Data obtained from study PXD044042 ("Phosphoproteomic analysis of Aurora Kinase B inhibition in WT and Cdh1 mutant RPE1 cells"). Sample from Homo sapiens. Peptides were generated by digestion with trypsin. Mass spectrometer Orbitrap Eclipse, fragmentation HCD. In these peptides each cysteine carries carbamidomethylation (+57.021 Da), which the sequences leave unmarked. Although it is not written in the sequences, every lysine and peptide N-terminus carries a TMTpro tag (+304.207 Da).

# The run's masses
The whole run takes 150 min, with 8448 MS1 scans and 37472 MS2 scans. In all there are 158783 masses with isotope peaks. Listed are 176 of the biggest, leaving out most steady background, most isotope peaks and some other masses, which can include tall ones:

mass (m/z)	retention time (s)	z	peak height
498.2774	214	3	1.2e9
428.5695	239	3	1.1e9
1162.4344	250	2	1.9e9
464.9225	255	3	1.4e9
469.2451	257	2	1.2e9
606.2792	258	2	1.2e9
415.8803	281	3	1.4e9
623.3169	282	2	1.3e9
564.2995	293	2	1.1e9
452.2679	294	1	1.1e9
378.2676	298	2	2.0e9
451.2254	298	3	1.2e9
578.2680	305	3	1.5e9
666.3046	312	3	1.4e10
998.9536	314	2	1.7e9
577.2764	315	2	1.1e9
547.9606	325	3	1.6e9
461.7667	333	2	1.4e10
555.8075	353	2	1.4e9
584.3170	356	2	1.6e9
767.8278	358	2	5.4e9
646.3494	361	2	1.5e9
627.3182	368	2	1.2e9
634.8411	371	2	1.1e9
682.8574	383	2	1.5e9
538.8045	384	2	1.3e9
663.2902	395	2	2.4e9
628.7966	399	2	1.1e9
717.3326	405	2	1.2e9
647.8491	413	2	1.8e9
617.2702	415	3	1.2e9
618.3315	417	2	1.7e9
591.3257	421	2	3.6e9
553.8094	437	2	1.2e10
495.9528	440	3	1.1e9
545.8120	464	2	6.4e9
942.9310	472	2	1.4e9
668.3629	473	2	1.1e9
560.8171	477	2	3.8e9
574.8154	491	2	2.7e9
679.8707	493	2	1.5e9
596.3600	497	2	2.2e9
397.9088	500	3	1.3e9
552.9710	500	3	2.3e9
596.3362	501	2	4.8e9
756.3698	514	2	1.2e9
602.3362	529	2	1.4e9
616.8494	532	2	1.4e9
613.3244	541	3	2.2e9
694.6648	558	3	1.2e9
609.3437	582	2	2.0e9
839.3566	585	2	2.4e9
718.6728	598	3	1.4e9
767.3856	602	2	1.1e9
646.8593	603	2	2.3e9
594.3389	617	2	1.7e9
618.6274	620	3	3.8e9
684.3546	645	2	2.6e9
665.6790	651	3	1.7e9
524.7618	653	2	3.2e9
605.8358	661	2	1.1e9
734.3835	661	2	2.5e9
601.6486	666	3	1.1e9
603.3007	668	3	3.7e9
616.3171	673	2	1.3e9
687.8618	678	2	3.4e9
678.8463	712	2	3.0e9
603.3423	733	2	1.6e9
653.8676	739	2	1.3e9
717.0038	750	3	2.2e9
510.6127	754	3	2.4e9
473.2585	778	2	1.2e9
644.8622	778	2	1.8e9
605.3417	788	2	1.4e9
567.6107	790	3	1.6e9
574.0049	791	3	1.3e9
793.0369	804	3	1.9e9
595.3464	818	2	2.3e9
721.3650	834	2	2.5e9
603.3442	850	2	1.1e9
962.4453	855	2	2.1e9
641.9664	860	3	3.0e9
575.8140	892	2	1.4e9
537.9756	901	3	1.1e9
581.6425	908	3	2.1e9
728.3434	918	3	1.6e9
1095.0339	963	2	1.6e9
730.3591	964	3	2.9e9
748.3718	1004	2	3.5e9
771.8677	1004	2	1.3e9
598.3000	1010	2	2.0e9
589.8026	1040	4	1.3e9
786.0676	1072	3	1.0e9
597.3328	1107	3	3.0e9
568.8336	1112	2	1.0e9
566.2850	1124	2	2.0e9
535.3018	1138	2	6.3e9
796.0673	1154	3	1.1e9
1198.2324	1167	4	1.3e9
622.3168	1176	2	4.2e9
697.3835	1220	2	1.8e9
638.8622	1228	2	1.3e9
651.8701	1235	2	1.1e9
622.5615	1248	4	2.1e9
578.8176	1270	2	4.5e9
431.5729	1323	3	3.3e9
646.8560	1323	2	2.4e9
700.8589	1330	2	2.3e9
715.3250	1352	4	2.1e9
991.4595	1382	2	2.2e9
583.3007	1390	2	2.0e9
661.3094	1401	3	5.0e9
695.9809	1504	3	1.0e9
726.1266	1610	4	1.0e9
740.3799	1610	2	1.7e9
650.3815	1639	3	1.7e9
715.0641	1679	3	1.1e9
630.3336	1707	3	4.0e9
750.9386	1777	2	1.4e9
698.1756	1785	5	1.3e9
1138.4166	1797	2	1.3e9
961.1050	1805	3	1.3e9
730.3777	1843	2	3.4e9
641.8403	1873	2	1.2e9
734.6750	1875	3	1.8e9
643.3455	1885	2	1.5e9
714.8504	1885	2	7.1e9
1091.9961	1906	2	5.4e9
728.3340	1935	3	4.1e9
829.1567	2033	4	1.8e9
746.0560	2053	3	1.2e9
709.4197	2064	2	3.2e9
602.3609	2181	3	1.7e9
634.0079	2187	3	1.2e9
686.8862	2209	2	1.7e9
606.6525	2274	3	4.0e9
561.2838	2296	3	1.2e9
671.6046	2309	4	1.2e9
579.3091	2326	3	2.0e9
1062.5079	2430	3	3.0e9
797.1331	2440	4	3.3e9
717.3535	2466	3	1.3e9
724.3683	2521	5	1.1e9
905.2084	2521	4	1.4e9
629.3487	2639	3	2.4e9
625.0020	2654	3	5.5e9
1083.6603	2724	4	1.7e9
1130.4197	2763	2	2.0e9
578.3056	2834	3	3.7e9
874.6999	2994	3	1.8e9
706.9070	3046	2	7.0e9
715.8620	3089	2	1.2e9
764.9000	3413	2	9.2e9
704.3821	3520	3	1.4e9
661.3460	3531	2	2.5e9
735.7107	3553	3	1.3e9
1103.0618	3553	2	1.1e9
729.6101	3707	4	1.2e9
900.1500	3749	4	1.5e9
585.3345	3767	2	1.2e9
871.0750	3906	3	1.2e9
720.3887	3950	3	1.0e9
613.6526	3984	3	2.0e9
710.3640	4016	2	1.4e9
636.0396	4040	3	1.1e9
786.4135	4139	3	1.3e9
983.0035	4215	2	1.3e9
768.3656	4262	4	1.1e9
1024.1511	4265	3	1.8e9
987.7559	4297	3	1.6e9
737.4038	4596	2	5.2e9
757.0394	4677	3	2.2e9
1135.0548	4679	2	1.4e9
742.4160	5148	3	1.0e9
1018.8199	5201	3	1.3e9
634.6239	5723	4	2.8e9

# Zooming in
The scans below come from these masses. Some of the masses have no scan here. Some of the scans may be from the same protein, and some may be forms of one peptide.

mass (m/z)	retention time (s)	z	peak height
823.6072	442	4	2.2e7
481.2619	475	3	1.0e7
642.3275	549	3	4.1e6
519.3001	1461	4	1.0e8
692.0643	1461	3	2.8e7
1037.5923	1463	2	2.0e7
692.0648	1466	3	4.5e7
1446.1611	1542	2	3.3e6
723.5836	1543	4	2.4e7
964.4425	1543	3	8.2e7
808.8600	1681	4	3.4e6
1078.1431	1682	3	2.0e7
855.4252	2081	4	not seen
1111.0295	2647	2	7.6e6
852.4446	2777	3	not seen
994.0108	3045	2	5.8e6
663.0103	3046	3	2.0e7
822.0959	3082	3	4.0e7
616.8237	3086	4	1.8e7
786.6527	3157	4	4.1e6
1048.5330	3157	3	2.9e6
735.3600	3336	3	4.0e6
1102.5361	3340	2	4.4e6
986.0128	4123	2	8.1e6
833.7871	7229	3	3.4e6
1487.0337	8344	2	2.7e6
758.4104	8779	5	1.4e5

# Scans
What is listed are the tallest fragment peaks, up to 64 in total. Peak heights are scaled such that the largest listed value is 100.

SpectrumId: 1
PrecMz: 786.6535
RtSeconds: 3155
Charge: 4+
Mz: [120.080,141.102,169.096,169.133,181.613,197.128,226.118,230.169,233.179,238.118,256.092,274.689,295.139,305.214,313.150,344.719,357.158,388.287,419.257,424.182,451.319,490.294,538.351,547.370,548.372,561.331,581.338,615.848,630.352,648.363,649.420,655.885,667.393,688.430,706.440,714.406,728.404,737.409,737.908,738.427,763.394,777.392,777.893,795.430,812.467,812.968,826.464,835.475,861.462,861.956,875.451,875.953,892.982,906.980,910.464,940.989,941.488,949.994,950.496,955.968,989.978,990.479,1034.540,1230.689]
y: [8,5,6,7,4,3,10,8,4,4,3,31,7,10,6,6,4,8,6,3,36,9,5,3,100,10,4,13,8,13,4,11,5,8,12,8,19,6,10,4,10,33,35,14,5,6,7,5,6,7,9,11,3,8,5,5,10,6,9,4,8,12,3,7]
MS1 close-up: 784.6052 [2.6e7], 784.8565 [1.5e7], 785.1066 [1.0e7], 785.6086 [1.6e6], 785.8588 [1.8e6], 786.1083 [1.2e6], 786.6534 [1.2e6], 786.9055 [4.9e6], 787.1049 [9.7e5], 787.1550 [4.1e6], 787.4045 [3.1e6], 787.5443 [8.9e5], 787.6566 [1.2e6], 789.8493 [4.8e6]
Fragment ions: 548.37 -> y2 | 451.32 -> y1 | 777.89 -> b11²⁺ iso1 | 777.39 -> b11²⁺ | 274.69 -> y2²⁺ | 728.40 -> b11-H3PO4²⁺ | 795.43 -> b5 | 648.36 -> b4 | 615.85 -> b9-H3PO4²⁺ | 990.48 -> b15-NH3²⁺ | 706.44 -> y4 | 875.95 -> b13²⁺ iso1 | 226.12 -> internal PQ | 561.33 -> b3 | 305.21 -> intact tag | 950.50 -> b15-H3PO4²⁺ iso1 | 875.45 -> b13²⁺ | 490.29 -> b2 | 630.35 -> b4-H2O | 120.08 -> imm(F) | 989.98 -> b15-H2O²⁺ | 688.43 -> y4-H2O | 169.13 -> internal PV-CO | 826.46 -> b13-H3PO4²⁺ | 1230.69 -> b9-H3PO4 | 344.72 -> y4-H2O²⁺ | 419.26 -> b1 | 949.99 -> b15-H3PO4²⁺ | 169.10 -> internal PA | 313.15 -> internal SPAG | 141.10 -> internal PA-CO | 581.34 -> b8²⁺ | 649.42 -> y3 | 357.16 -> internal PVC | 197.13 -> internal PV
Call: NAASFPLRS[Phospho]PQPVCSPAGSEGTPK
Confidence: almost certain

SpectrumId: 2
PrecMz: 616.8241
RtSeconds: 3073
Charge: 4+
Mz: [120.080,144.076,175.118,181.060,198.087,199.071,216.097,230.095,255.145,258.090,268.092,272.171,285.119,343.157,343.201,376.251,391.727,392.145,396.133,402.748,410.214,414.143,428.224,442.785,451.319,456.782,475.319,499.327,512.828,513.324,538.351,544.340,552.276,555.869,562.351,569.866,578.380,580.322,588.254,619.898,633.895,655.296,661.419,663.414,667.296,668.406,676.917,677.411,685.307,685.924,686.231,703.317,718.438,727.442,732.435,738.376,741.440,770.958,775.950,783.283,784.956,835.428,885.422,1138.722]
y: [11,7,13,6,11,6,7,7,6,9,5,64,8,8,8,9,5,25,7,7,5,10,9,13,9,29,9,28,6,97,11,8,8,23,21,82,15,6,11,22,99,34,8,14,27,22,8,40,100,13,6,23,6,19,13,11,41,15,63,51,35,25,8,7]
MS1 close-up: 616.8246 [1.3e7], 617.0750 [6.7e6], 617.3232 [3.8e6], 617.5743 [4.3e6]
Fragment ions: 685.31 -> y6-H3PO4 | 633.90 -> b9²⁺ | 513.32 -> b7²⁺ | 569.87 -> b8²⁺ | 272.17 -> y2 | 775.95 -> b12-H2O²⁺ | 783.28 -> y6 | 741.44 -> b11²⁺ | 677.41 -> b10²⁺ | 784.96 -> b12²⁺ | 456.78 -> b6²⁺ | 392.15 -> y6²⁺ | 668.41 -> b10-H2O²⁺ | 175.12 -> y1 | 732.44 -> b11-H2O²⁺ | 588.25 -> y5-H3PO4 | 198.09 -> internal QS-H2O | 428.22 -> y4-H3PO4 | 258.09 -> internal PC | 343.20 -> b4-NH3²⁺ | 885.42 -> y8-H3PO4 | 343.16 -> y6-H3PO4²⁺ | 1138.72 -> b8 | 230.10 -> internal PC-CO | 216.10 -> internal QS | 686.23 -> y5 | 255.15 -> y2-NH3 | 391.73 -> b5-NH3²⁺
Call: GSRPPLILQSQSLPCSS[Phospho]PR
Confidence: highly likely
Also possible: GSRPPLILQSQSLPCS[Phospho]SPR - less likely

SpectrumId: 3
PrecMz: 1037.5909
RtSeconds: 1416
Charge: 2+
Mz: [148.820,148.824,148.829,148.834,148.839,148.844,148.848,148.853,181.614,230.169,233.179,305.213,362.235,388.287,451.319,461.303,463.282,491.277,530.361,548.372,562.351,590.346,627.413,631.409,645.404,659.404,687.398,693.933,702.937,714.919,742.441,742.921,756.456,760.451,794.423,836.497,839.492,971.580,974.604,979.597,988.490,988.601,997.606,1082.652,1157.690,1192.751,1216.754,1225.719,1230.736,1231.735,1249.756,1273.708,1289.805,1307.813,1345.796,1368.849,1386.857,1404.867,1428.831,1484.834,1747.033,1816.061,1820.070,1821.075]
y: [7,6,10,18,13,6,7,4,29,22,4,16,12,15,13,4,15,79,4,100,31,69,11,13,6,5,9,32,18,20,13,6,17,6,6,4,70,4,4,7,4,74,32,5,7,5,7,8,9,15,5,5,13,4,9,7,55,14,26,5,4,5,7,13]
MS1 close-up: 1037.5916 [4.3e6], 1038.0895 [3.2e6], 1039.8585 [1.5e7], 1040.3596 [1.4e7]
Fragment ions: 548.37 -> y2 | 491.28 -> b2 | 988.60 -> p-H3PO4²⁺ | 590.35 -> b3 | 1386.86 -> y7-H3PO4 | 693.93 -> y7-H3PO4²⁺ | 562.35 -> a3 | 1428.83 -> b8-H3PO4 | 714.92 -> b8-H3PO4²⁺ | 756.46 -> internal PPKE | 305.21 -> intact tag | 463.28 -> a2 | 1289.81 -> y6-H3PO4 | 631.41 -> y3-H3PO4 | 451.32 -> y1 | 362.24 -> b1 | 627.41 -> internal PPK | 1345.80 -> b7 | 687.40 -> b4 | 1216.75 -> b6 | 742.92 -> y7²⁺ | 760.45 -> y4-H3PO4 | 645.40 -> y6-H3PO4²⁺ | 659.40 -> a4 | 1484.83 -> y7 | 1192.75 -> y5-H3PO4 | 1273.71 -> y5-NH3 | 530.36 -> y2-H2O
Call: GEVPPKET[Phospho]PK
Confidence: almost certain

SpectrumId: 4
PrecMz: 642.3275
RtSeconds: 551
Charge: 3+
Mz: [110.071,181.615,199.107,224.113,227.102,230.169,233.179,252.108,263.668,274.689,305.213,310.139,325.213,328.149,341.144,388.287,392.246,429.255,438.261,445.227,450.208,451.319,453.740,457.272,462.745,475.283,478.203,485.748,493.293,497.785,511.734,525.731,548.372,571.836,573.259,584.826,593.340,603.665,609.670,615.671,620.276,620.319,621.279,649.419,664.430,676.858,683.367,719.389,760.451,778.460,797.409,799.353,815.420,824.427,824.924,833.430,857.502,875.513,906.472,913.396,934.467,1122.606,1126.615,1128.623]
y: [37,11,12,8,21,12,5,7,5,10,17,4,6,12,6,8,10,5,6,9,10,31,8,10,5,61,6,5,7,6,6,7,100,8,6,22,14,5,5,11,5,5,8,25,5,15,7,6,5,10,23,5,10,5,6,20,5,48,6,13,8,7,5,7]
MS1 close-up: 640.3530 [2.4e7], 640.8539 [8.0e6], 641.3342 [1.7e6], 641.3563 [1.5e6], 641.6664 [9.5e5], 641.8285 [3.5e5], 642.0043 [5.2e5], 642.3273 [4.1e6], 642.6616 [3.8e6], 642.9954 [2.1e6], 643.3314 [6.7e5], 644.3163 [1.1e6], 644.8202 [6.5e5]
Fragment ions: 548.37 -> y2 | 475.28 -> b2-H3PO4 | 875.51 -> y5 | 110.07 -> imm(H) | 451.32 -> y1 | 649.42 -> y3 | 227.10 -> internal PE | 305.21 -> intact tag | 676.86 -> y9²⁺ | 913.40 -> b5 | 328.15 -> internal PET | 199.11 -> internal TP | 778.46 -> y4 | 815.42 -> b5-H3PO4 | 392.25 -> b1 | 274.69 -> y2²⁺ | 224.11 -> internal NH-CO | 252.11 -> internal NH | 525.73 -> b6²⁺ | 478.20 -> internal PENH | 497.79 -> y6-H2O²⁺ | 341.14 -> internal PEN | 325.21 -> y3²⁺ | 573.26 -> b2 | 438.26 -> y5²⁺ | 429.26 -> y5-H2O²⁺ | 609.67 -> p-H3PO4³⁺ | 760.45 -> y4-H2O | 857.50 -> y5-H2O | 1126.62 -> y7 | 799.35 -> b4 | 310.14 -> internal PET-H2O
Call: ST[Phospho]PENHPETPK
Confidence: almost certain

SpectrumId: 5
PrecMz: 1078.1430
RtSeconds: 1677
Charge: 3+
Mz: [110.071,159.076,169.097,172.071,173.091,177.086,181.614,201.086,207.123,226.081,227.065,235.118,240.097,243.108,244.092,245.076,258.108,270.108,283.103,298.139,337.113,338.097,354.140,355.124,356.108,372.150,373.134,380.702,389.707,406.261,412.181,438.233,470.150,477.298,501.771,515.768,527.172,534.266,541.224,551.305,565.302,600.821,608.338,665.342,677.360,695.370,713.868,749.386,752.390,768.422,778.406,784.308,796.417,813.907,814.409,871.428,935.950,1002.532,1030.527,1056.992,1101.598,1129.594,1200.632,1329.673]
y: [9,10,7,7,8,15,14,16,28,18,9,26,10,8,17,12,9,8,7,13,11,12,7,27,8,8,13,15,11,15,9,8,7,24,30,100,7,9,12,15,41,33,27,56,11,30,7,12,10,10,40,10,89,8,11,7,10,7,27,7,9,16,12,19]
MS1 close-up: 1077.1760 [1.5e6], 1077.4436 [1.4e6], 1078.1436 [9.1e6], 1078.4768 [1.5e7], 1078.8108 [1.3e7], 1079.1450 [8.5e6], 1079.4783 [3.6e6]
Fragment ions: 515.77 -> b7²⁺ | 796.42 -> b5 | 665.34 -> b10²⁺ | 565.30 -> b8²⁺ | 778.41 -> b5-H2O | 600.82 -> b9²⁺ | 695.37 -> b4 | 207.12 -> internal PH-CO | 1030.53 -> b7 | 608.34 -> b3 | 355.12 -> internal ENE-H2O | 235.12 -> internal PH | 477.30 -> b2 | 1329.67 -> b10 | 226.08 -> internal EN-H2O | 244.09 -> internal EN | 201.09 -> internal AE | 1129.59 -> b8 | 177.09 -> y2 | 406.26 -> b1 | 373.13 -> internal ENE | 298.14 -> internal AEP | 245.08 -> internal DE | 749.39 -> b12²⁺ | 1200.63 -> b9 | 541.22 -> internal PAENE | 814.41 -> b13²⁺ iso1 | 677.36 -> b4-H2O | 159.08 -> y2-H2O | 768.42 -> a5 | 240.10 -> internal EQ-H2O | 1101.60 -> a8 | 412.18 -> internal PAEN | 258.11 -> internal EQ | 534.27 -> internal PHVAE | 227.07 -> internal DE-H2O | 110.07 -> imm(H) | 173.09 -> internal AE-CO | 813.91 -> b13²⁺ | 372.15 -> internal NEQ | 243.11 -> internal NGA | 354.14 -> internal NEQ-H2O | 1056.99 -> b17²⁺ | 1002.53 -> a7 | 713.87 -> b11²⁺ | 169.10 -> internal PA | 172.07 -> internal NG
Call: TAMSTPHVAEPAENEQDEQDENGAEASA
Confidence: almost certain

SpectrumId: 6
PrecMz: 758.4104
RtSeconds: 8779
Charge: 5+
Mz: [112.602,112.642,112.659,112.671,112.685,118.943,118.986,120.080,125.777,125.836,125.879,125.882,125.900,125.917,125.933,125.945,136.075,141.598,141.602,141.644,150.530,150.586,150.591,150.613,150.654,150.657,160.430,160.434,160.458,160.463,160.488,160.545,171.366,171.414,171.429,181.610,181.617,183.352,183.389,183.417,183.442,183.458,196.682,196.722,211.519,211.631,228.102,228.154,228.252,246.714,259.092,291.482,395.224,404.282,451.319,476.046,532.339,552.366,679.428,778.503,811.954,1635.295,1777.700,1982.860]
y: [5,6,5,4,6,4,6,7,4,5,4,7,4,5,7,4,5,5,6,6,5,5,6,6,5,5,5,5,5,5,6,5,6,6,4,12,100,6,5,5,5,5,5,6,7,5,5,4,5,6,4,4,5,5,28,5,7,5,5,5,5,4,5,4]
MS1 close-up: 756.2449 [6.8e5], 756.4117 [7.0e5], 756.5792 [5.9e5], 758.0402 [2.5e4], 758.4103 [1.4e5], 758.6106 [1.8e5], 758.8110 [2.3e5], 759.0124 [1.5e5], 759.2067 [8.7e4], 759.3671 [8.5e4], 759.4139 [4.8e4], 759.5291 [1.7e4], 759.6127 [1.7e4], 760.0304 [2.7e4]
Fragment ions: no ion series assigned
Call: no reliable match

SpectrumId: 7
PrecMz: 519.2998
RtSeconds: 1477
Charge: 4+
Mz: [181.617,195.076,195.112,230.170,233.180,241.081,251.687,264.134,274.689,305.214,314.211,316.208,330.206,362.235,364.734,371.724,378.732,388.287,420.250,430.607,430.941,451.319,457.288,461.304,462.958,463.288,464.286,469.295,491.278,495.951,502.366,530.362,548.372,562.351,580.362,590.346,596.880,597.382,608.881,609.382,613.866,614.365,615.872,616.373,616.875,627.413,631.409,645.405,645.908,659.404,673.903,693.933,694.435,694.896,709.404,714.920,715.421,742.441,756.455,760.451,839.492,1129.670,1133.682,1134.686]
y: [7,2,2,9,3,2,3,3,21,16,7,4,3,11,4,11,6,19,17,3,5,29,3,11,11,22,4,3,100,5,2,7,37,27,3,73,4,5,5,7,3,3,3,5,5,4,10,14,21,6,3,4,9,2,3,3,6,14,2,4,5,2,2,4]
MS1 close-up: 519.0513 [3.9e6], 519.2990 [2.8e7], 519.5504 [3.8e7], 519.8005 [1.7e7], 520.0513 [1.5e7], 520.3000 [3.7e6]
Same neutral mass as scan 3, in a different charge state. The peaks in common include scan 3's b1, b2, b3, y1 and y2.
Fragment ions: 491.28 -> b2 | 590.35 -> b3 | 548.37 -> y2 | 451.32 -> y1 | 562.35 -> a3 | 274.69 -> y2²⁺ | 645.91 -> y6-H3PO4²⁺ iso1 | 305.21 -> intact tag | 645.41 -> y6-H3PO4²⁺ | 362.24 -> b1 | 631.41 -> y3-H3PO4 | 609.38 -> b6²⁺ iso1 | 530.36 -> y2-H2O | 659.40 -> internal PKE | 608.88 -> b6²⁺ | 597.38 -> y5-H3PO4²⁺ iso1 | 596.88 -> y5-H3PO4²⁺ | 693.93 -> y7-H3PO4²⁺ | 760.45 -> y4-H3PO4 | 316.21 -> y3-H3PO4²⁺ | 627.41 -> internal PPK | 714.92 -> b8-H3PO4²⁺ | 195.11 -> internal PP | 756.46 -> internal PPKE
Call: GEVPPKET[Phospho]PK
Confidence: almost certain

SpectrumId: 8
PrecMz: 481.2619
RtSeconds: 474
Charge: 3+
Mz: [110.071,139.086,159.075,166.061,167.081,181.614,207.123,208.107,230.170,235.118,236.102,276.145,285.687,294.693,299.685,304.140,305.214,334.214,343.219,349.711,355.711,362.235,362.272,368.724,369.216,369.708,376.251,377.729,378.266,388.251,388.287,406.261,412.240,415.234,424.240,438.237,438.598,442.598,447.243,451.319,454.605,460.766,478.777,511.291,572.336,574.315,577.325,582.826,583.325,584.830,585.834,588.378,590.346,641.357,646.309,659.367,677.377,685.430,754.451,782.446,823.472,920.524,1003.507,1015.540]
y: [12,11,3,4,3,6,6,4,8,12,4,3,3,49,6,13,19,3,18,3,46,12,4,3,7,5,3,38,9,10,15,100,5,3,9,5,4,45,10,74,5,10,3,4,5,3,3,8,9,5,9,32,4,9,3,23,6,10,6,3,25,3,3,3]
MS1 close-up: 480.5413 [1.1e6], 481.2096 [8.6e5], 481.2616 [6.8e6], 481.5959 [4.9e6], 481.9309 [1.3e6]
Fragment ions: 406.26 -> b1 | 451.32 -> y1 | 294.69 -> y2²⁺ | 377.73 -> y4-H3PO4²⁺ | 588.38 -> y2 | 659.37 -> b4-H3PO4 | 305.21 -> intact tag | 343.22 -> y3²⁺ | 235.12 -> internal PH | 110.07 -> imm(H) | 447.24 -> b6-H3PO4²⁺ | 685.43 -> y3 | 378.27 -> a1 | 207.12 -> internal PH-CO | 754.45 -> y4-H3PO4 | 572.34 -> b3-H2O | 590.35 -> b3
Call: TPSS[Phospho]PHK
Confidence: almost certain

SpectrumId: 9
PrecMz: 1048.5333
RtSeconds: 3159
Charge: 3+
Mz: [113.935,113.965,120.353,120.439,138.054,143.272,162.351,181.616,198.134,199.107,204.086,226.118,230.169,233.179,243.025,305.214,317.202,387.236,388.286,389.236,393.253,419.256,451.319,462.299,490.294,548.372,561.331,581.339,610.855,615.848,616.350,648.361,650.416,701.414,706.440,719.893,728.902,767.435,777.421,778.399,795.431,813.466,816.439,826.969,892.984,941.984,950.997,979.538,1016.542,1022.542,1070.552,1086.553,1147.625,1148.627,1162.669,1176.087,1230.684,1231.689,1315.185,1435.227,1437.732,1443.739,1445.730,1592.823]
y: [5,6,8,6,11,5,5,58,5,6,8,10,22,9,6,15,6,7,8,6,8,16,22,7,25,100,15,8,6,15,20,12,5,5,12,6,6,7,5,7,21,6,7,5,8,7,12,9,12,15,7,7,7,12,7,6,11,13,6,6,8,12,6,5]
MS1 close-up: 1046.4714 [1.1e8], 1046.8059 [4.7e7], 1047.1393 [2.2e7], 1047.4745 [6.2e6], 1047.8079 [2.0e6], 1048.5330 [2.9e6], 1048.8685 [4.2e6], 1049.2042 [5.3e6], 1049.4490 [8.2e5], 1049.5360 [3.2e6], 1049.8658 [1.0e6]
The same neutral mass as scan 1, at another charge and at about the same time. Recurring here: scan 1's b2, b3, b4, b5, b8²⁺, y1, y2 and y4.
Fragment ions: 548.37 -> y2 | 490.29 -> b2 | 451.32 -> y1 | 795.43 -> b5 | 616.35 -> b9-H3PO4²⁺ iso1 | 419.26 -> b1 | 305.21 -> intact tag | 615.85 -> b9-H3PO4²⁺ | 561.33 -> b3 | 1231.69 -> b9-H3PO4 iso1 | 706.44 -> y4 | 648.36 -> b4 | 1230.68 -> b9-H3PO4 | 226.12 -> internal PAG | 979.54 -> y7 | 581.34 -> b8²⁺ | 778.40 -> b5-NH3 | 1147.63 -> y9 | 462.30 -> a2 | 767.44 -> a5 | 777.42 -> b5-H2O
Call: NAASFPLRS[Phospho]PQPVCSPAGSEGTPK
Confidence: highly likely
Also possible: NAASFPLRSPQPVCS[Phospho]PAGSEGTPK - less likely

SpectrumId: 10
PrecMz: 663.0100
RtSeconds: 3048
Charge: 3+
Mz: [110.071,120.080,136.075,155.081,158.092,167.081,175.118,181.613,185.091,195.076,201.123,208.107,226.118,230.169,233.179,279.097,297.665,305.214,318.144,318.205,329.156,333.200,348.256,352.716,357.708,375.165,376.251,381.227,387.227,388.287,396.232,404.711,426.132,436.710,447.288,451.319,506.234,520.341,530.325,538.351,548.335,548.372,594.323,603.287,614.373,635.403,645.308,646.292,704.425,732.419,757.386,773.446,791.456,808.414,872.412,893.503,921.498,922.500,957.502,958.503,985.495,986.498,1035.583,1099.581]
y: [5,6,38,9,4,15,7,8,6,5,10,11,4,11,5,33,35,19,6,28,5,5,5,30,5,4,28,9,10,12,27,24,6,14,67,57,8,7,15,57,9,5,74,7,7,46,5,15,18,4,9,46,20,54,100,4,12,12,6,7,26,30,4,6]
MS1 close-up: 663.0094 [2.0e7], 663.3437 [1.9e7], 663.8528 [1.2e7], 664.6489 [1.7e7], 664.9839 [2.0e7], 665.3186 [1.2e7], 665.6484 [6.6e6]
Fragment ions: 872.41 -> b5 | 594.32 -> b3 | 447.29 -> b2 | 451.32 -> y1 | 538.35 -> y2 | 808.41 -> b5-CH4SO | 635.40 -> y3 | 136.08 -> imm(Y) | 279.10 -> internal YD | 352.72 -> y4-H3PO4²⁺ | 986.50 -> b6 iso1 | 376.25 -> b1 | 318.21 -> y3²⁺ | 396.23 -> y5-H3PO4²⁺ | 985.50 -> b6 | 791.46 -> y5-H3PO4 | 305.21 -> intact tag | 704.43 -> y4-H3PO4 | 530.33 -> b3-CH4SO | 167.08 -> internal PS-H2O | 436.71 -> y5-NH3²⁺ | 922.50 -> b6-CH4SO iso1 | 921.50 -> b6-CH4SO | 201.12 -> internal IS | 757.39 -> b4 | 958.50 -> a6 iso1 | 520.34 -> y2-H2O | 426.13 -> internal M[Oxidation]YD | 957.50 -> a6 | 185.09 -> internal PS | 348.26 -> a1
Call: AAM[Oxidation]YDIISS[Phospho]PSK
Confidence: almost certain

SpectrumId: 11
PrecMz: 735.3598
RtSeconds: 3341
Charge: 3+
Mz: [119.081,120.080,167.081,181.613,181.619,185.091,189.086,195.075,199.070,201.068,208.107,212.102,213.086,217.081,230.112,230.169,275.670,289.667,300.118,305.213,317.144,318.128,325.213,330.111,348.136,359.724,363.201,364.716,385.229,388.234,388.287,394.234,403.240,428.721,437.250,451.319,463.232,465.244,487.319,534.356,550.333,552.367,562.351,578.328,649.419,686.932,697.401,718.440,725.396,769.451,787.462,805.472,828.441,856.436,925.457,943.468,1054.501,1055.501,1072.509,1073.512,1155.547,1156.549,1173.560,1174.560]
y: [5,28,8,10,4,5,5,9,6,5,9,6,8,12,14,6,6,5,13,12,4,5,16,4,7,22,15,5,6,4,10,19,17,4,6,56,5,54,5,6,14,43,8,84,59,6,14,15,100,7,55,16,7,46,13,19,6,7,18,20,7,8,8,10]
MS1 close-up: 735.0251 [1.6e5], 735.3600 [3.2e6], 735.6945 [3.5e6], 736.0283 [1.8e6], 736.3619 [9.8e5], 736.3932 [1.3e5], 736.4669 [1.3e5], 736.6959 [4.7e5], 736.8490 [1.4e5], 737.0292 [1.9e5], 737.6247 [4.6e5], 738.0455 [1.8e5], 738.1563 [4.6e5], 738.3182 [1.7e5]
Fragment ions: 725.40 -> b3 | 578.33 -> b2 | 649.42 -> y3 | 451.32 -> y1 | 465.24 -> b1 | 856.44 -> b4 | 552.37 -> y2 | 120.08 -> imm(F) | 359.72 -> y4-H3PO4²⁺ | 1073.51 -> b6 iso1 | 943.47 -> b5 | 1072.51 -> b6 | 403.24 -> y5-H3PO4²⁺ | 325.21 -> y3²⁺ | 805.47 -> y5-H3PO4 | 718.44 -> y4-H3PO4 | 550.33 -> a2 | 697.40 -> a3 | 230.11 -> internal TQ | 300.12 -> internal SET-H2O | 925.46 -> b5-H2O | 305.21 -> intact tag | 217.08 -> internal SE | 1174.56 -> b7 iso1 | 1173.56 -> b7 | 1156.55 -> b7-H2O iso1 | 828.44 -> a4 | 1155.55 -> b7-H2O | 1055.50 -> b6-H2O iso1 | 534.36 -> y2-H2O | 437.25 -> a1 | 212.10 -> internal TQ-H2O | 199.07 -> internal SE-H2O | 1054.50 -> b6-H2O | 189.09 -> internal SE-CO | 318.13 -> internal SET | 317.14 -> internal TQS
Call: CIFMSETQSS[Phospho]PTK
Confidence: almost certain

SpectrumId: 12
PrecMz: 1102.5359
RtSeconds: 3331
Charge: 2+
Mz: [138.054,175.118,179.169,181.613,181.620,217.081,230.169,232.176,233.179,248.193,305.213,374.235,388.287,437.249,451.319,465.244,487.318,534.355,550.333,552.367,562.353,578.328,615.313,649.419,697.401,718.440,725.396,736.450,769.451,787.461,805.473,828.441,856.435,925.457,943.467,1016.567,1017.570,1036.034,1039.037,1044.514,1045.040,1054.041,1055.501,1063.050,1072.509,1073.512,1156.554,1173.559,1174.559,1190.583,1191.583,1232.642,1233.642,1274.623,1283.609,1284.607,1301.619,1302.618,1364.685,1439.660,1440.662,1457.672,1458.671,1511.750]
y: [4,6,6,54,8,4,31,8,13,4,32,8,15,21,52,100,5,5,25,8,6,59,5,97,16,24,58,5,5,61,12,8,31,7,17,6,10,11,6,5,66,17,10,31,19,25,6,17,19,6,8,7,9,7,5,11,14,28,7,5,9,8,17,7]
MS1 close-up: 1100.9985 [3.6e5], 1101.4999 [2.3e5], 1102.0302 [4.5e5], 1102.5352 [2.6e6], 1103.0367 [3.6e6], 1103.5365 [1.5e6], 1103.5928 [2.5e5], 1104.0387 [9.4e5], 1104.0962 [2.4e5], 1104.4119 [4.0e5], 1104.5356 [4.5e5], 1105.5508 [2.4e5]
Same neutral mass as scan 11, at another charge and at about the same time. Recurring here: that scan's b3, b4, b5, b6, b7, y1, y2 and y3.
Fragment ions: 465.24 -> b1 | 649.42 -> y3 | 578.33 -> b2 | 725.40 -> b3 | 451.32 -> y1 | 305.21 -> intact tag | 856.44 -> b4 | 550.33 -> a2 | 1073.51 -> b6 iso1 | 718.44 -> y4-H3PO4 | 437.25 -> a1 | 1072.51 -> b6 | 1174.56 -> b7 iso1 | 1173.56 -> b7 | 943.47 -> b5 | 697.40 -> a3 | 1301.62 -> b8 | 805.47 -> y5-H3PO4 | 828.44 -> a4 | 552.37 -> y2 | 1457.67 -> b10-H3PO4 | 925.46 -> b5-H2O | 1044.51 -> a6 | 1283.61 -> b8-H2O | 534.36 -> y2-H2O | 217.08 -> internal SE
Call: CIFMSETQSS[Phospho]PTK
Confidence: more likely than not
Also possible: CIFMSETQS[Phospho]SPTK - less likely

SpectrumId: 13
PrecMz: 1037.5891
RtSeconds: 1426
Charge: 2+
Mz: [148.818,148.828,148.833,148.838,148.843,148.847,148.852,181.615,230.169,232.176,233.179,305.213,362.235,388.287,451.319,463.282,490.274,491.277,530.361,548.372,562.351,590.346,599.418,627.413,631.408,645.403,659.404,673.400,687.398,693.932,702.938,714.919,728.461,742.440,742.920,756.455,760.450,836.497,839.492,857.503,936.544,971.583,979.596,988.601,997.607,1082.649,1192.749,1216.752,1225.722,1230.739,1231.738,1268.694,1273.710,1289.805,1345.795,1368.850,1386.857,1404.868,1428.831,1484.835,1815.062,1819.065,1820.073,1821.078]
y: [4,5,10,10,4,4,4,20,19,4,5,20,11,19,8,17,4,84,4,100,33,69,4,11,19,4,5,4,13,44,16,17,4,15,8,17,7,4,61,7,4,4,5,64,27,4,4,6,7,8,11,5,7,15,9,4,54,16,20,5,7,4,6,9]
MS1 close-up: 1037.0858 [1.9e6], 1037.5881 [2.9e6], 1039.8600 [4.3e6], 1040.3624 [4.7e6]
Same precursor as scan 3 and at about the same time. Recurring here: that scan's b3, b4, b6, b7, y1, y2, y7 and y7²⁺.
Fragment ions: 548.37 -> y2 | 491.28 -> b2 | 590.35 -> b3 | 988.60 -> p-H3PO4²⁺ | 1386.86 -> y7-H3PO4 | 693.93 -> y7-H3PO4²⁺ | 562.35 -> a3 | 1428.83 -> b8-H3PO4 | 305.21 -> intact tag | 631.41 -> y3-H3PO4 | 463.28 -> a2 | 756.46 -> internal PPKE | 714.92 -> b8-H3PO4²⁺ | 1289.81 -> y6-H3PO4 | 687.40 -> b4 | 362.24 -> b1 | 627.41 -> internal PPK | 1345.80 -> b7 | 451.32 -> y1 | 742.92 -> y7²⁺ | 760.45 -> y4-H3PO4 | 1273.71 -> y5-NH3 | 1216.75 -> b6 | 659.40 -> a4 | 1484.84 -> y7 | 673.40 -> b7²⁺ | 645.40 -> y6-H3PO4²⁺ | 530.36 -> y2-H2O | 1192.75 -> y5-H3PO4
Call: GEVPPKET[Phospho]PK
Confidence: almost certain

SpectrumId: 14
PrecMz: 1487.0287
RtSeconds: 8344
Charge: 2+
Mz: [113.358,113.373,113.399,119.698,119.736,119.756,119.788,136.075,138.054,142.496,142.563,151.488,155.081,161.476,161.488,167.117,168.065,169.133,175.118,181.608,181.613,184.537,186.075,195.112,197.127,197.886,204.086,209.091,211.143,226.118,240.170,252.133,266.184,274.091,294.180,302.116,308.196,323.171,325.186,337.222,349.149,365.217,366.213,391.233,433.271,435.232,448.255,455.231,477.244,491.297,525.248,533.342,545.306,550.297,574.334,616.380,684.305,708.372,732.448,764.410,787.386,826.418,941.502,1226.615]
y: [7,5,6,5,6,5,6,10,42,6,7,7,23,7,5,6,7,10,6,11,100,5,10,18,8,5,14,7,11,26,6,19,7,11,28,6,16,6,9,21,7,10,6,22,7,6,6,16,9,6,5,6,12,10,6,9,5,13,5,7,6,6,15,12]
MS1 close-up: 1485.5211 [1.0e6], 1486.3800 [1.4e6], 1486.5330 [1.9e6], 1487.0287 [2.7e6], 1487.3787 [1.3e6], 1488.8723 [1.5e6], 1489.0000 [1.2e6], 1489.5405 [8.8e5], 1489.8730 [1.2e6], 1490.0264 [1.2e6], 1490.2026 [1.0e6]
Fragment ions: no ion series assigned
Call: no confident match

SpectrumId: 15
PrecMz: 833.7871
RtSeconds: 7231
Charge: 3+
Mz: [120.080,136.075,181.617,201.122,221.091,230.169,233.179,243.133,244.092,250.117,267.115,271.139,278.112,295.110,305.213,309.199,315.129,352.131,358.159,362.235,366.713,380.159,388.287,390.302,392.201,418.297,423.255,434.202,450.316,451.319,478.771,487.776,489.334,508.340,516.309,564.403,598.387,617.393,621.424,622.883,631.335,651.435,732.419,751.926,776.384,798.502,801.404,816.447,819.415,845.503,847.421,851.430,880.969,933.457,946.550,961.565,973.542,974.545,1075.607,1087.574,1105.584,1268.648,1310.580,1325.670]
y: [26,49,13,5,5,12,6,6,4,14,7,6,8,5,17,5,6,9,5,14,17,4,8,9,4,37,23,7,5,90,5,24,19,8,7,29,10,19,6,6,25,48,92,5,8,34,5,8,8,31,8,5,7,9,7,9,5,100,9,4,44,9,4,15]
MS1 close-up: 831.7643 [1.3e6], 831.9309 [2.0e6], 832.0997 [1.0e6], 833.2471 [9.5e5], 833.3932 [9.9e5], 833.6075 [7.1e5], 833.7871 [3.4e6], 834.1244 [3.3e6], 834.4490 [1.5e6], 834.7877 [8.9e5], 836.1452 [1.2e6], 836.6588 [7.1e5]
Fragment ions: 974.55 -> b6 | 732.42 -> b4 | 451.32 -> y1 | 136.08 -> imm(Y) | 651.44 -> y3 | 1105.58 -> b7 | 418.30 -> b1 | 798.50 -> y4 | 845.50 -> b5 | 564.40 -> y2 | 120.08 -> imm(F) | 617.39 -> b3 | 489.33 -> b2 | 305.21 -> intact tag | 1325.67 -> b9 | 250.12 -> internal NY-CO | 1268.65 -> b8 | 961.57 -> y5 | 1075.61 -> y6 | 390.30 -> a1 | 352.13 -> internal MYG | 278.11 -> internal NY | 819.42 -> y11-NH3²⁺ | 267.12 -> internal MY-CO | 434.20 -> internal YGVN | 946.55 -> a6 | 315.13 -> internal AQD | 243.13 -> internal LE | 271.14 -> internal GVN | 201.12 -> internal SI | 358.16 -> internal DLE | 295.11 -> internal MY | 221.09 -> internal YG | 1087.57 -> b7-H2O | 244.09 -> internal QD
Call: IAQDLEMYGVNYFSIK
Confidence: almost certain

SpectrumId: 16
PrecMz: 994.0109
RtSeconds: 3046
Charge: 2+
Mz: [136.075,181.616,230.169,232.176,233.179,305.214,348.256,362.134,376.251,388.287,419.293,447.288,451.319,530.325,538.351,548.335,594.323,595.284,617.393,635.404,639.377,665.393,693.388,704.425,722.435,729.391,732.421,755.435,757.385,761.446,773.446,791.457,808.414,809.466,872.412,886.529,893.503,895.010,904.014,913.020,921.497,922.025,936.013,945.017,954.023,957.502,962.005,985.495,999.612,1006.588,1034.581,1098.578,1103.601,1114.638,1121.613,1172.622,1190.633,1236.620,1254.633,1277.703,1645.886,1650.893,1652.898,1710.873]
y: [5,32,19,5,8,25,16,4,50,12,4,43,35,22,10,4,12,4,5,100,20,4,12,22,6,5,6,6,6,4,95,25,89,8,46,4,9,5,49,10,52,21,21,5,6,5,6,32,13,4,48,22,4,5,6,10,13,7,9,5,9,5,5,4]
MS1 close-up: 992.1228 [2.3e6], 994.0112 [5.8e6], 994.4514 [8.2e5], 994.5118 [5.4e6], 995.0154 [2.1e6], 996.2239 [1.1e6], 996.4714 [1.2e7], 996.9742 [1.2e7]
The same neutral mass as scan 10, in a different charge state and at about the same time. A modification may sit on another residue here, which would move the fragments between the two sites. The peaks in common include that scan's b2, b3, b4, b5, b6, y1, y2 and y3.
Fragment ions: 635.40 -> y3 | 808.41 -> b5-CH4SO | 921.50 -> b6-CH4SO | 376.25 -> b1 | 1034.58 -> b7-CH4SO | 872.41 -> b5 | 447.29 -> b2 | 451.32 -> y1 | 985.50 -> b6 | 791.46 -> y5-H3PO4 | 305.21 -> intact tag | 1098.58 -> b7 | 704.43 -> y4-H2O | 530.33 -> b3-CH4SO | 348.26 -> a1 | 693.39 -> b4-CH4SO | 594.32 -> b3 | 538.35 -> y2 | 1254.63 -> b9-H3PO4 | 722.44 -> y4 | 962.01 -> p-CH4SO²⁺ | 757.39 -> b4 | 945.02 -> p-H3PO4²⁺ | 957.50 -> a6 | 136.08 -> imm(Y) | 617.39 -> y3-H2O | 729.39 -> a4 | 419.29 -> a2
Call: AAM[Oxidation]YDIIS[Phospho]SPSK
Confidence: more likely than not
Also possible: AAM[Oxidation]YDIISS[Phospho]PSK - less likely

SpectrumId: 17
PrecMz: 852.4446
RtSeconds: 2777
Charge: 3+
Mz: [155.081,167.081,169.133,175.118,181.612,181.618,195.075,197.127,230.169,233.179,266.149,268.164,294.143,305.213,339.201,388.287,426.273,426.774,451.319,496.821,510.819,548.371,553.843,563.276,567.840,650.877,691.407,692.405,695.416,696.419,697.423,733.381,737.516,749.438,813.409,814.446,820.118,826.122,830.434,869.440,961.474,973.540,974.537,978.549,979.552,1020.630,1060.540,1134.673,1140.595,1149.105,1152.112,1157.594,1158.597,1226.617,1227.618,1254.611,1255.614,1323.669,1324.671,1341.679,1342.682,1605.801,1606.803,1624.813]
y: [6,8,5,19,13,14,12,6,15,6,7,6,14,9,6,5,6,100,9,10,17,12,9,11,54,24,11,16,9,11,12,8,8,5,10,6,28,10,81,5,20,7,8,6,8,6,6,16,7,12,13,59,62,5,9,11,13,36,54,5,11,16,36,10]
Fragment ions: 426.77 -> b2²⁺ | 830.43 -> y8 | 1158.60 -> y11 iso1 | 1157.59 -> y11 | 567.84 -> b5²⁺ | 1324.67 -> y13-H3PO4 iso1 | 1323.67 -> y13-H3PO4 | 650.88 -> b7-H3PO4²⁺ | 961.47 -> y9 | 175.12 -> y1 | 510.82 -> b4²⁺ | 1134.67 -> b5 | 1605.80 -> y16-H3PO4 | 563.28 -> y5 | 813.41 -> y8-NH3 | 305.21 -> intact tag | 737.52 -> b1 | 733.38 -> y7 | 197.13 -> internal PV | 155.08 -> internal PG | 1020.63 -> b4 | 268.16 -> internal PGI | 1060.54 -> y10 | 339.20 -> internal PGIA | 169.13 -> internal PV-CO | 1226.62 -> y12-H3PO4
Call: KDPANPS[Phospho]PVMPGIATSER
Confidence: almost certain

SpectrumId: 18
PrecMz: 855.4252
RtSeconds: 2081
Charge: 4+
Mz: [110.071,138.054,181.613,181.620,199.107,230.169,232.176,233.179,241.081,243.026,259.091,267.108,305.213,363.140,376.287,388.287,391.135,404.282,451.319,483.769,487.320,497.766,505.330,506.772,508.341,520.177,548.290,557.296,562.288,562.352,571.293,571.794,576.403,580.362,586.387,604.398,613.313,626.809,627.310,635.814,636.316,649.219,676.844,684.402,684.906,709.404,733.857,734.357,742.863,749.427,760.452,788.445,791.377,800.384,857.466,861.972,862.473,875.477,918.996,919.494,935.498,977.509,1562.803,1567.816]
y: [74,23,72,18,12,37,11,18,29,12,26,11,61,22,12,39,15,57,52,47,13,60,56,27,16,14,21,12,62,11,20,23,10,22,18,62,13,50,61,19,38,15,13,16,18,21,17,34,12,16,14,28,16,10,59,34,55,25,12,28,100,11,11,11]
Fragment ions: 935.50 -> y5 | 110.07 -> imm(H) | 604.40 -> b3 | 305.21 -> intact tag | 404.28 -> b1 | 505.33 -> b2 | 862.47 -> y9²⁺ iso1 | 451.32 -> y1 | 861.97 -> y9²⁺ | 788.45 -> internal PEEK | 506.77 -> b7-H3PO4²⁺ | 875.48 -> b6-H3PO4 | 571.79 -> b8-H3PO4²⁺ iso1 | 580.36 -> y2 | 709.40 -> y3 | 571.29 -> b8-H3PO4²⁺ | 635.81 -> b9-H3PO4²⁺ | 684.91 -> y6²⁺ iso1 | 586.39 -> b3-H2O | 684.40 -> y6²⁺ | 760.45 -> b5-H3PO4 | 487.32 -> b2-H2O | 919.00 -> y10²⁺ | 742.86 -> b11-H3PO4²⁺ | 376.29 -> a1 | 562.35 -> y2-H2O | 576.40 -> a3
Call: VTVS[Phospho]SDHEEVDNPEEKPEEEK
Confidence: about even
Also possible: VTVSS[Phospho]DHEEVDNPEEKPEEEK - about even

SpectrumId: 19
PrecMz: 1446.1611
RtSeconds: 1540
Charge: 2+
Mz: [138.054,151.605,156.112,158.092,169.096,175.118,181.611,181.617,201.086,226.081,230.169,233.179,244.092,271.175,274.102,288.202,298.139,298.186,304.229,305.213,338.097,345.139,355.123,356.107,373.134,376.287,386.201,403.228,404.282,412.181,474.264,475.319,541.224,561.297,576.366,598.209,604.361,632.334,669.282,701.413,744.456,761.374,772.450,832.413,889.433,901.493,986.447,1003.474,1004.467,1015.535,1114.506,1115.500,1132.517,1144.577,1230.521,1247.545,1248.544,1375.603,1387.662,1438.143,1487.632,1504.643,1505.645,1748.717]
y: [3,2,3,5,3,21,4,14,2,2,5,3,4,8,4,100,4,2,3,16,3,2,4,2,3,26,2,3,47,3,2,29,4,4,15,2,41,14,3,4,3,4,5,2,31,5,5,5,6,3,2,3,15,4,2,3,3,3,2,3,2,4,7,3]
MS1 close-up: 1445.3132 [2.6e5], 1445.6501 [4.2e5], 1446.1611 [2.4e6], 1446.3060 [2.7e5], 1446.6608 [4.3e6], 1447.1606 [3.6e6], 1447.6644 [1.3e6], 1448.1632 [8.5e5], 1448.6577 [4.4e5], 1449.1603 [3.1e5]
Fragment ions: 288.20 -> y2 | 404.28 -> b1 | 604.36 -> b3 | 889.43 -> y9 | 475.32 -> b2 | 376.29 -> a1 | 175.12 -> y1 | 305.21 -> intact tag | 1132.52 -> y11 | 576.37 -> a3 | 632.33 -> y6 | 271.18 -> y2-NH3 | 901.49 -> b6 | 1003.47 -> y10 | 986.45 -> y10-NH3 | 158.09 -> y1-NH3 | 772.45 -> b5 | 244.09 -> internal EN | 561.30 -> y5 | 761.37 -> y7 | 298.14 -> internal AEP | 701.41 -> b4 | 541.22 -> internal PAENE | 1144.58 -> b8 | 1504.64 -> y14 | 355.12 -> internal ENE-H2O | 274.10 -> internal SAD | 1115.50 -> y11-NH3 | 1015.54 -> b7 | 744.46 -> a5 | 1248.54 -> y12 iso1 | 1375.60 -> y13 | 373.13 -> internal ENE | 669.28 -> internal PAENEQ | 1247.55 -> y12 | 412.18 -> internal PAEN | 169.10 -> internal PA | 403.23 -> y3 | 1114.51 -> y11-H2O | 226.08 -> internal EN-H2O | 1487.63 -> y14-NH3 | 345.14 -> internal ASAD | 1387.66 -> b10 | 201.09 -> internal AE | 386.20 -> y3-NH3 | 474.26 -> y4 | 832.41 -> y8 | 1230.52 -> y12-NH3
Call: VAEPAENEQDEQDENGAEASADLR
Confidence: almost certain

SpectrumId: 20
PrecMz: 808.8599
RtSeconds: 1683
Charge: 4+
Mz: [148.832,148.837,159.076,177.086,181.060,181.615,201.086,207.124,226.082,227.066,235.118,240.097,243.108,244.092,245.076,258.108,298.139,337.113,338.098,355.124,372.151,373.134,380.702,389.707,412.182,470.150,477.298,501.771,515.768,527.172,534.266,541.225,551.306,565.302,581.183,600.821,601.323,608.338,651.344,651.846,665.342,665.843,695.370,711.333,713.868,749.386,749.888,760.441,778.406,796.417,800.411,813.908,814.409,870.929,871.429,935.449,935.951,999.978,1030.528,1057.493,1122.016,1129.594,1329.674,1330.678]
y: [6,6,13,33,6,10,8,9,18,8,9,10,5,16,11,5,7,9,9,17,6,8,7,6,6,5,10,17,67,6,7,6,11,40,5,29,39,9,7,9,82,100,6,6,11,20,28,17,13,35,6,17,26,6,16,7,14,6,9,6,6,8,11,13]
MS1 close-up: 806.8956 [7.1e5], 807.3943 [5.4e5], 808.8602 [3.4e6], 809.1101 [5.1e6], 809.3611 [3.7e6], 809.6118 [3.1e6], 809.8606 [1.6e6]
Same neutral mass as scan 5, in a different charge state and at about the same time. Shared peaks include that scan's b8²⁺, b9²⁺, b10, b10²⁺, b11²⁺, b12²⁺, b13²⁺ and y2.
Fragment ions: 665.84 -> b10²⁺ iso1 | 665.34 -> b10²⁺ | 515.77 -> b7²⁺ | 565.30 -> b8²⁺ | 601.32 -> b9²⁺ iso1 | 796.42 -> b5 | 177.09 -> y2 | 600.82 -> b9²⁺ | 749.89 -> b12²⁺ iso1 | 814.41 -> b13²⁺ iso1 | 749.39 -> b12²⁺ | 226.08 -> internal EN-H2O | 355.12 -> internal ENE-H2O | 813.91 -> b13²⁺ | 244.09 -> internal EN | 935.95 -> b15²⁺ iso1 | 778.41 -> b5-H2O | 159.08 -> y2-H2O | 1330.68 -> b10 iso1 | 1329.67 -> b10 | 713.87 -> b11²⁺ | 245.08 -> internal DE | 240.10 -> internal EQ-H2O | 477.30 -> b2 | 235.12 -> internal PH | 608.34 -> b3 | 1030.53 -> b7 | 207.12 -> internal PH-CO | 201.09 -> internal AE | 227.07 -> internal DE-H2O | 373.13 -> internal ENE | 1129.59 -> b8 | 935.45 -> b15²⁺ | 298.14 -> internal AEP | 534.27 -> internal PHVAE | 372.15 -> internal NEQ | 695.37 -> b4 | 412.18 -> internal PAEN | 870.93 -> b14²⁺ | 541.23 -> internal PAENE | 243.11 -> internal NGA | 258.11 -> internal EQ
Call: TAMSTPHVAEPAENEQDEQDENGAEASA
Confidence: almost certain

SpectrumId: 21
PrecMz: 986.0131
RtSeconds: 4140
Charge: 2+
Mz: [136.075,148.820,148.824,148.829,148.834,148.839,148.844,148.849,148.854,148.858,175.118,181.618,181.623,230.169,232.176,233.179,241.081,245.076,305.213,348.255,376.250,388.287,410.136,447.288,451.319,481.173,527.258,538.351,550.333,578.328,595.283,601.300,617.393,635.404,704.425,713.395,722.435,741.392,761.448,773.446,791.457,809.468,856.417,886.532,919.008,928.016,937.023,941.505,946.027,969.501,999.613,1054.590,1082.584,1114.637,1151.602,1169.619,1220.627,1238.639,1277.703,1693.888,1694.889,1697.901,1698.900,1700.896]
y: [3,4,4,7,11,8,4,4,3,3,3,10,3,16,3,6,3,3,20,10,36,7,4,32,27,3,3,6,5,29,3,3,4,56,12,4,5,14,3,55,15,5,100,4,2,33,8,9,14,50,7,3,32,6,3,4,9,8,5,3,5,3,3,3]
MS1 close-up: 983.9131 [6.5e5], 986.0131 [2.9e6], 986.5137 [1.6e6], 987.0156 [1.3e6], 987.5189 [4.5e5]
Compared with scan 10, the neutral mass is about 16.00 Da lighter. The peaks in common include that scan's b1, b2, y1, y2 and y3. Moved by the same mass: that scan's b3 to 578.33, b4 to 741.39, b5 to 856.42, b6 to 969.50.
Fragment ions: 856.42 -> b5 | 635.40 -> y3 | 969.50 -> b6 | 376.25 -> b1 | 1082.58 -> b7 | 447.29 -> b2 | 578.33 -> b3 | 451.32 -> y1 | 305.21 -> intact tag | 791.46 -> y5-H3PO4 | 741.39 -> b4 | 704.43 -> y4-H3PO4 | 348.26 -> a1 | 941.51 -> a6 | 937.02 -> p-H3PO4²⁺ | 1238.64 -> b9-H3PO4 | 538.35 -> y2 | 550.33 -> a3 | 713.40 -> a4 | 410.14 -> internal MYD | 1169.62 -> b8 | 617.39 -> y3-H2O | 481.17 -> internal AMYD | 1054.59 -> a7 | 136.08 -> imm(Y) | 1151.60 -> b8-H2O
Call: AAMYDIISS[Phospho]PSK
Confidence: more likely than not
Also possible: AAMYDIIS[Phospho]SPSK - less likely

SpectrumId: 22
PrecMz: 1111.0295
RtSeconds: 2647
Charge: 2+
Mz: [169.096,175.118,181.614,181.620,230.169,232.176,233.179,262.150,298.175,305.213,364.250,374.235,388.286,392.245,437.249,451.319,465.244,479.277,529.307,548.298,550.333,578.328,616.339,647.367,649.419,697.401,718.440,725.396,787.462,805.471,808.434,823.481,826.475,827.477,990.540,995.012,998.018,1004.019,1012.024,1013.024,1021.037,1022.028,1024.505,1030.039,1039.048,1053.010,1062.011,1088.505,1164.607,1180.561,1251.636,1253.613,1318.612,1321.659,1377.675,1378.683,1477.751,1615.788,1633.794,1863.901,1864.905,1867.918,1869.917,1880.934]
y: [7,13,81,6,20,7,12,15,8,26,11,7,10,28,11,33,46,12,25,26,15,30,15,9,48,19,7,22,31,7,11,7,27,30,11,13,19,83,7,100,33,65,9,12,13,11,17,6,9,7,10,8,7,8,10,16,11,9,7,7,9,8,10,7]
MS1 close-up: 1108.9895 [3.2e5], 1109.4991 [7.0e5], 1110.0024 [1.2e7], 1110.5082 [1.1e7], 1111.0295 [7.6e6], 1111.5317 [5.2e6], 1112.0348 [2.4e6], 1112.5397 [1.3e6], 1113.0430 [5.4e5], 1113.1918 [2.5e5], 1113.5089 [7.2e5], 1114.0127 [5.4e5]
Against scan 11, the neutral mass is about 16.99 Da heavier. Shared peaks include that scan's b1, b2, b3, y1 and y3.
Fragment ions: 649.42 -> y3 | 465.24 -> b1 | 451.32 -> y1 | 578.33 -> b2 | 305.21 -> intact tag | 725.40 -> b3 | 697.40 -> a3 | 550.33 -> a2 | 437.25 -> a1 | 808.43 -> b4-CH4SO | 1251.64 -> y9-H3PO4 | 1164.61 -> y8-H3PO4 | 1024.51 -> b6-CH4SO | 805.47 -> y5-H3PO4 | 718.44 -> y4-H2O | 1088.51 -> b6
Call: CIFM[Oxidation]SETQ[Deamidated]S[Phospho]SPTK
Confidence: about even

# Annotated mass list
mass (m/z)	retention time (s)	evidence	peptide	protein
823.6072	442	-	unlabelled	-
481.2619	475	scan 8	TPSS[Phospho]PHK	SETD5
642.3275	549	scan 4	ST[Phospho]PENHPETPK	NIPBL
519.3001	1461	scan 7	GEVPPKET[Phospho]PK	MARCKSL1
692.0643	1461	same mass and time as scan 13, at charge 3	GEVPPKET[Phospho]PK	MARCKSL1
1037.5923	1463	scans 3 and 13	GEVPPKET[Phospho]PK	MARCKSL1
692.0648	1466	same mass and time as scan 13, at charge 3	GEVPPKET[Phospho]PK	MARCKSL1
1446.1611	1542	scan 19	VAEPAENEQDEQDENGAEASADLR	MSN
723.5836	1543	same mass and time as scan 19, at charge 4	VAEPAENEQDEQDENGAEASADLR	MSN
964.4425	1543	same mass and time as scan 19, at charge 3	VAEPAENEQDEQDENGAEASADLR	MSN
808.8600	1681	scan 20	TAMSTPHVAEPAENEQDEQDENGAEASA	MSN
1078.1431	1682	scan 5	TAMSTPHVAEPAENEQDEQDENGAEASA	MSN
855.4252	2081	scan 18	VTVS[Phospho]SDHEEVDNPEEKPEEEK (site uncertain)	SETD5
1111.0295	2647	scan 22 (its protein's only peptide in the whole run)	CIFM[Oxidation]SETQ[Deamidated]S[Phospho]SPTK (uncertain)	PIAS2, if the peptide is right (rests on one peptide)
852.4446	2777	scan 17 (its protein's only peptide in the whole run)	KDPANPS[Phospho]PVMPGIATSER	USP54 (rests on one peptide)
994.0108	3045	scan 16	AAM[Oxidation]YDIIS[Phospho]SPSK (site uncertain)	NIPBL
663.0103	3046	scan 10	AAM[Oxidation]YDIISS[Phospho]PSK	NIPBL
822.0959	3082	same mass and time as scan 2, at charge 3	GSRPPLILQSQSLPCSS[Phospho]PR (site uncertain)	NIPBL
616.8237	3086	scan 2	GSRPPLILQSQSLPCSS[Phospho]PR (site uncertain)	NIPBL
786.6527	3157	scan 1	NAASFPLRS[Phospho]PQPVCSPAGSEGTPK	NIPBL
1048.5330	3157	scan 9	NAASFPLRS[Phospho]PQPVCSPAGSEGTPK (site uncertain)	NIPBL
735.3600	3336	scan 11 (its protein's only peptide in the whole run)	CIFMSETQSS[Phospho]PTK	PIAS2 (rests on one peptide)
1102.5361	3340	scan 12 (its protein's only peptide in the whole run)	CIFMSETQSS[Phospho]PTK (site uncertain)	PIAS2 (rests on one peptide)
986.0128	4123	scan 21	AAMYDIISS[Phospho]PSK (site uncertain)	NIPBL
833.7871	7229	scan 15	IAQDLEMYGVNYFSIK	MSN
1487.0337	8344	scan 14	unlabelled	-
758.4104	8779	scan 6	unlabelled	-

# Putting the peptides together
- Scans 1, 2, 4, 9, 10, 16 and 21: 4 peptides of Nipped-B-like protein (NIPBL, Q6KC79). These scans cover residues 266-308, 342-353 and 591-601 of its 2804 residues.
- Scans 5, 15, 19 and 20: 3 peptides of Moesin (MSN, P26038). These scans cover residues 194-209 and 465-495 of its 577 residues.
- Scans 8 and 18: 2 peptides of Histone-lysine N-methyltransferase SETD5 (SETD5, Q9C0A6). These scans cover residues 473-493 and 1122-1128 of its 1442 residues.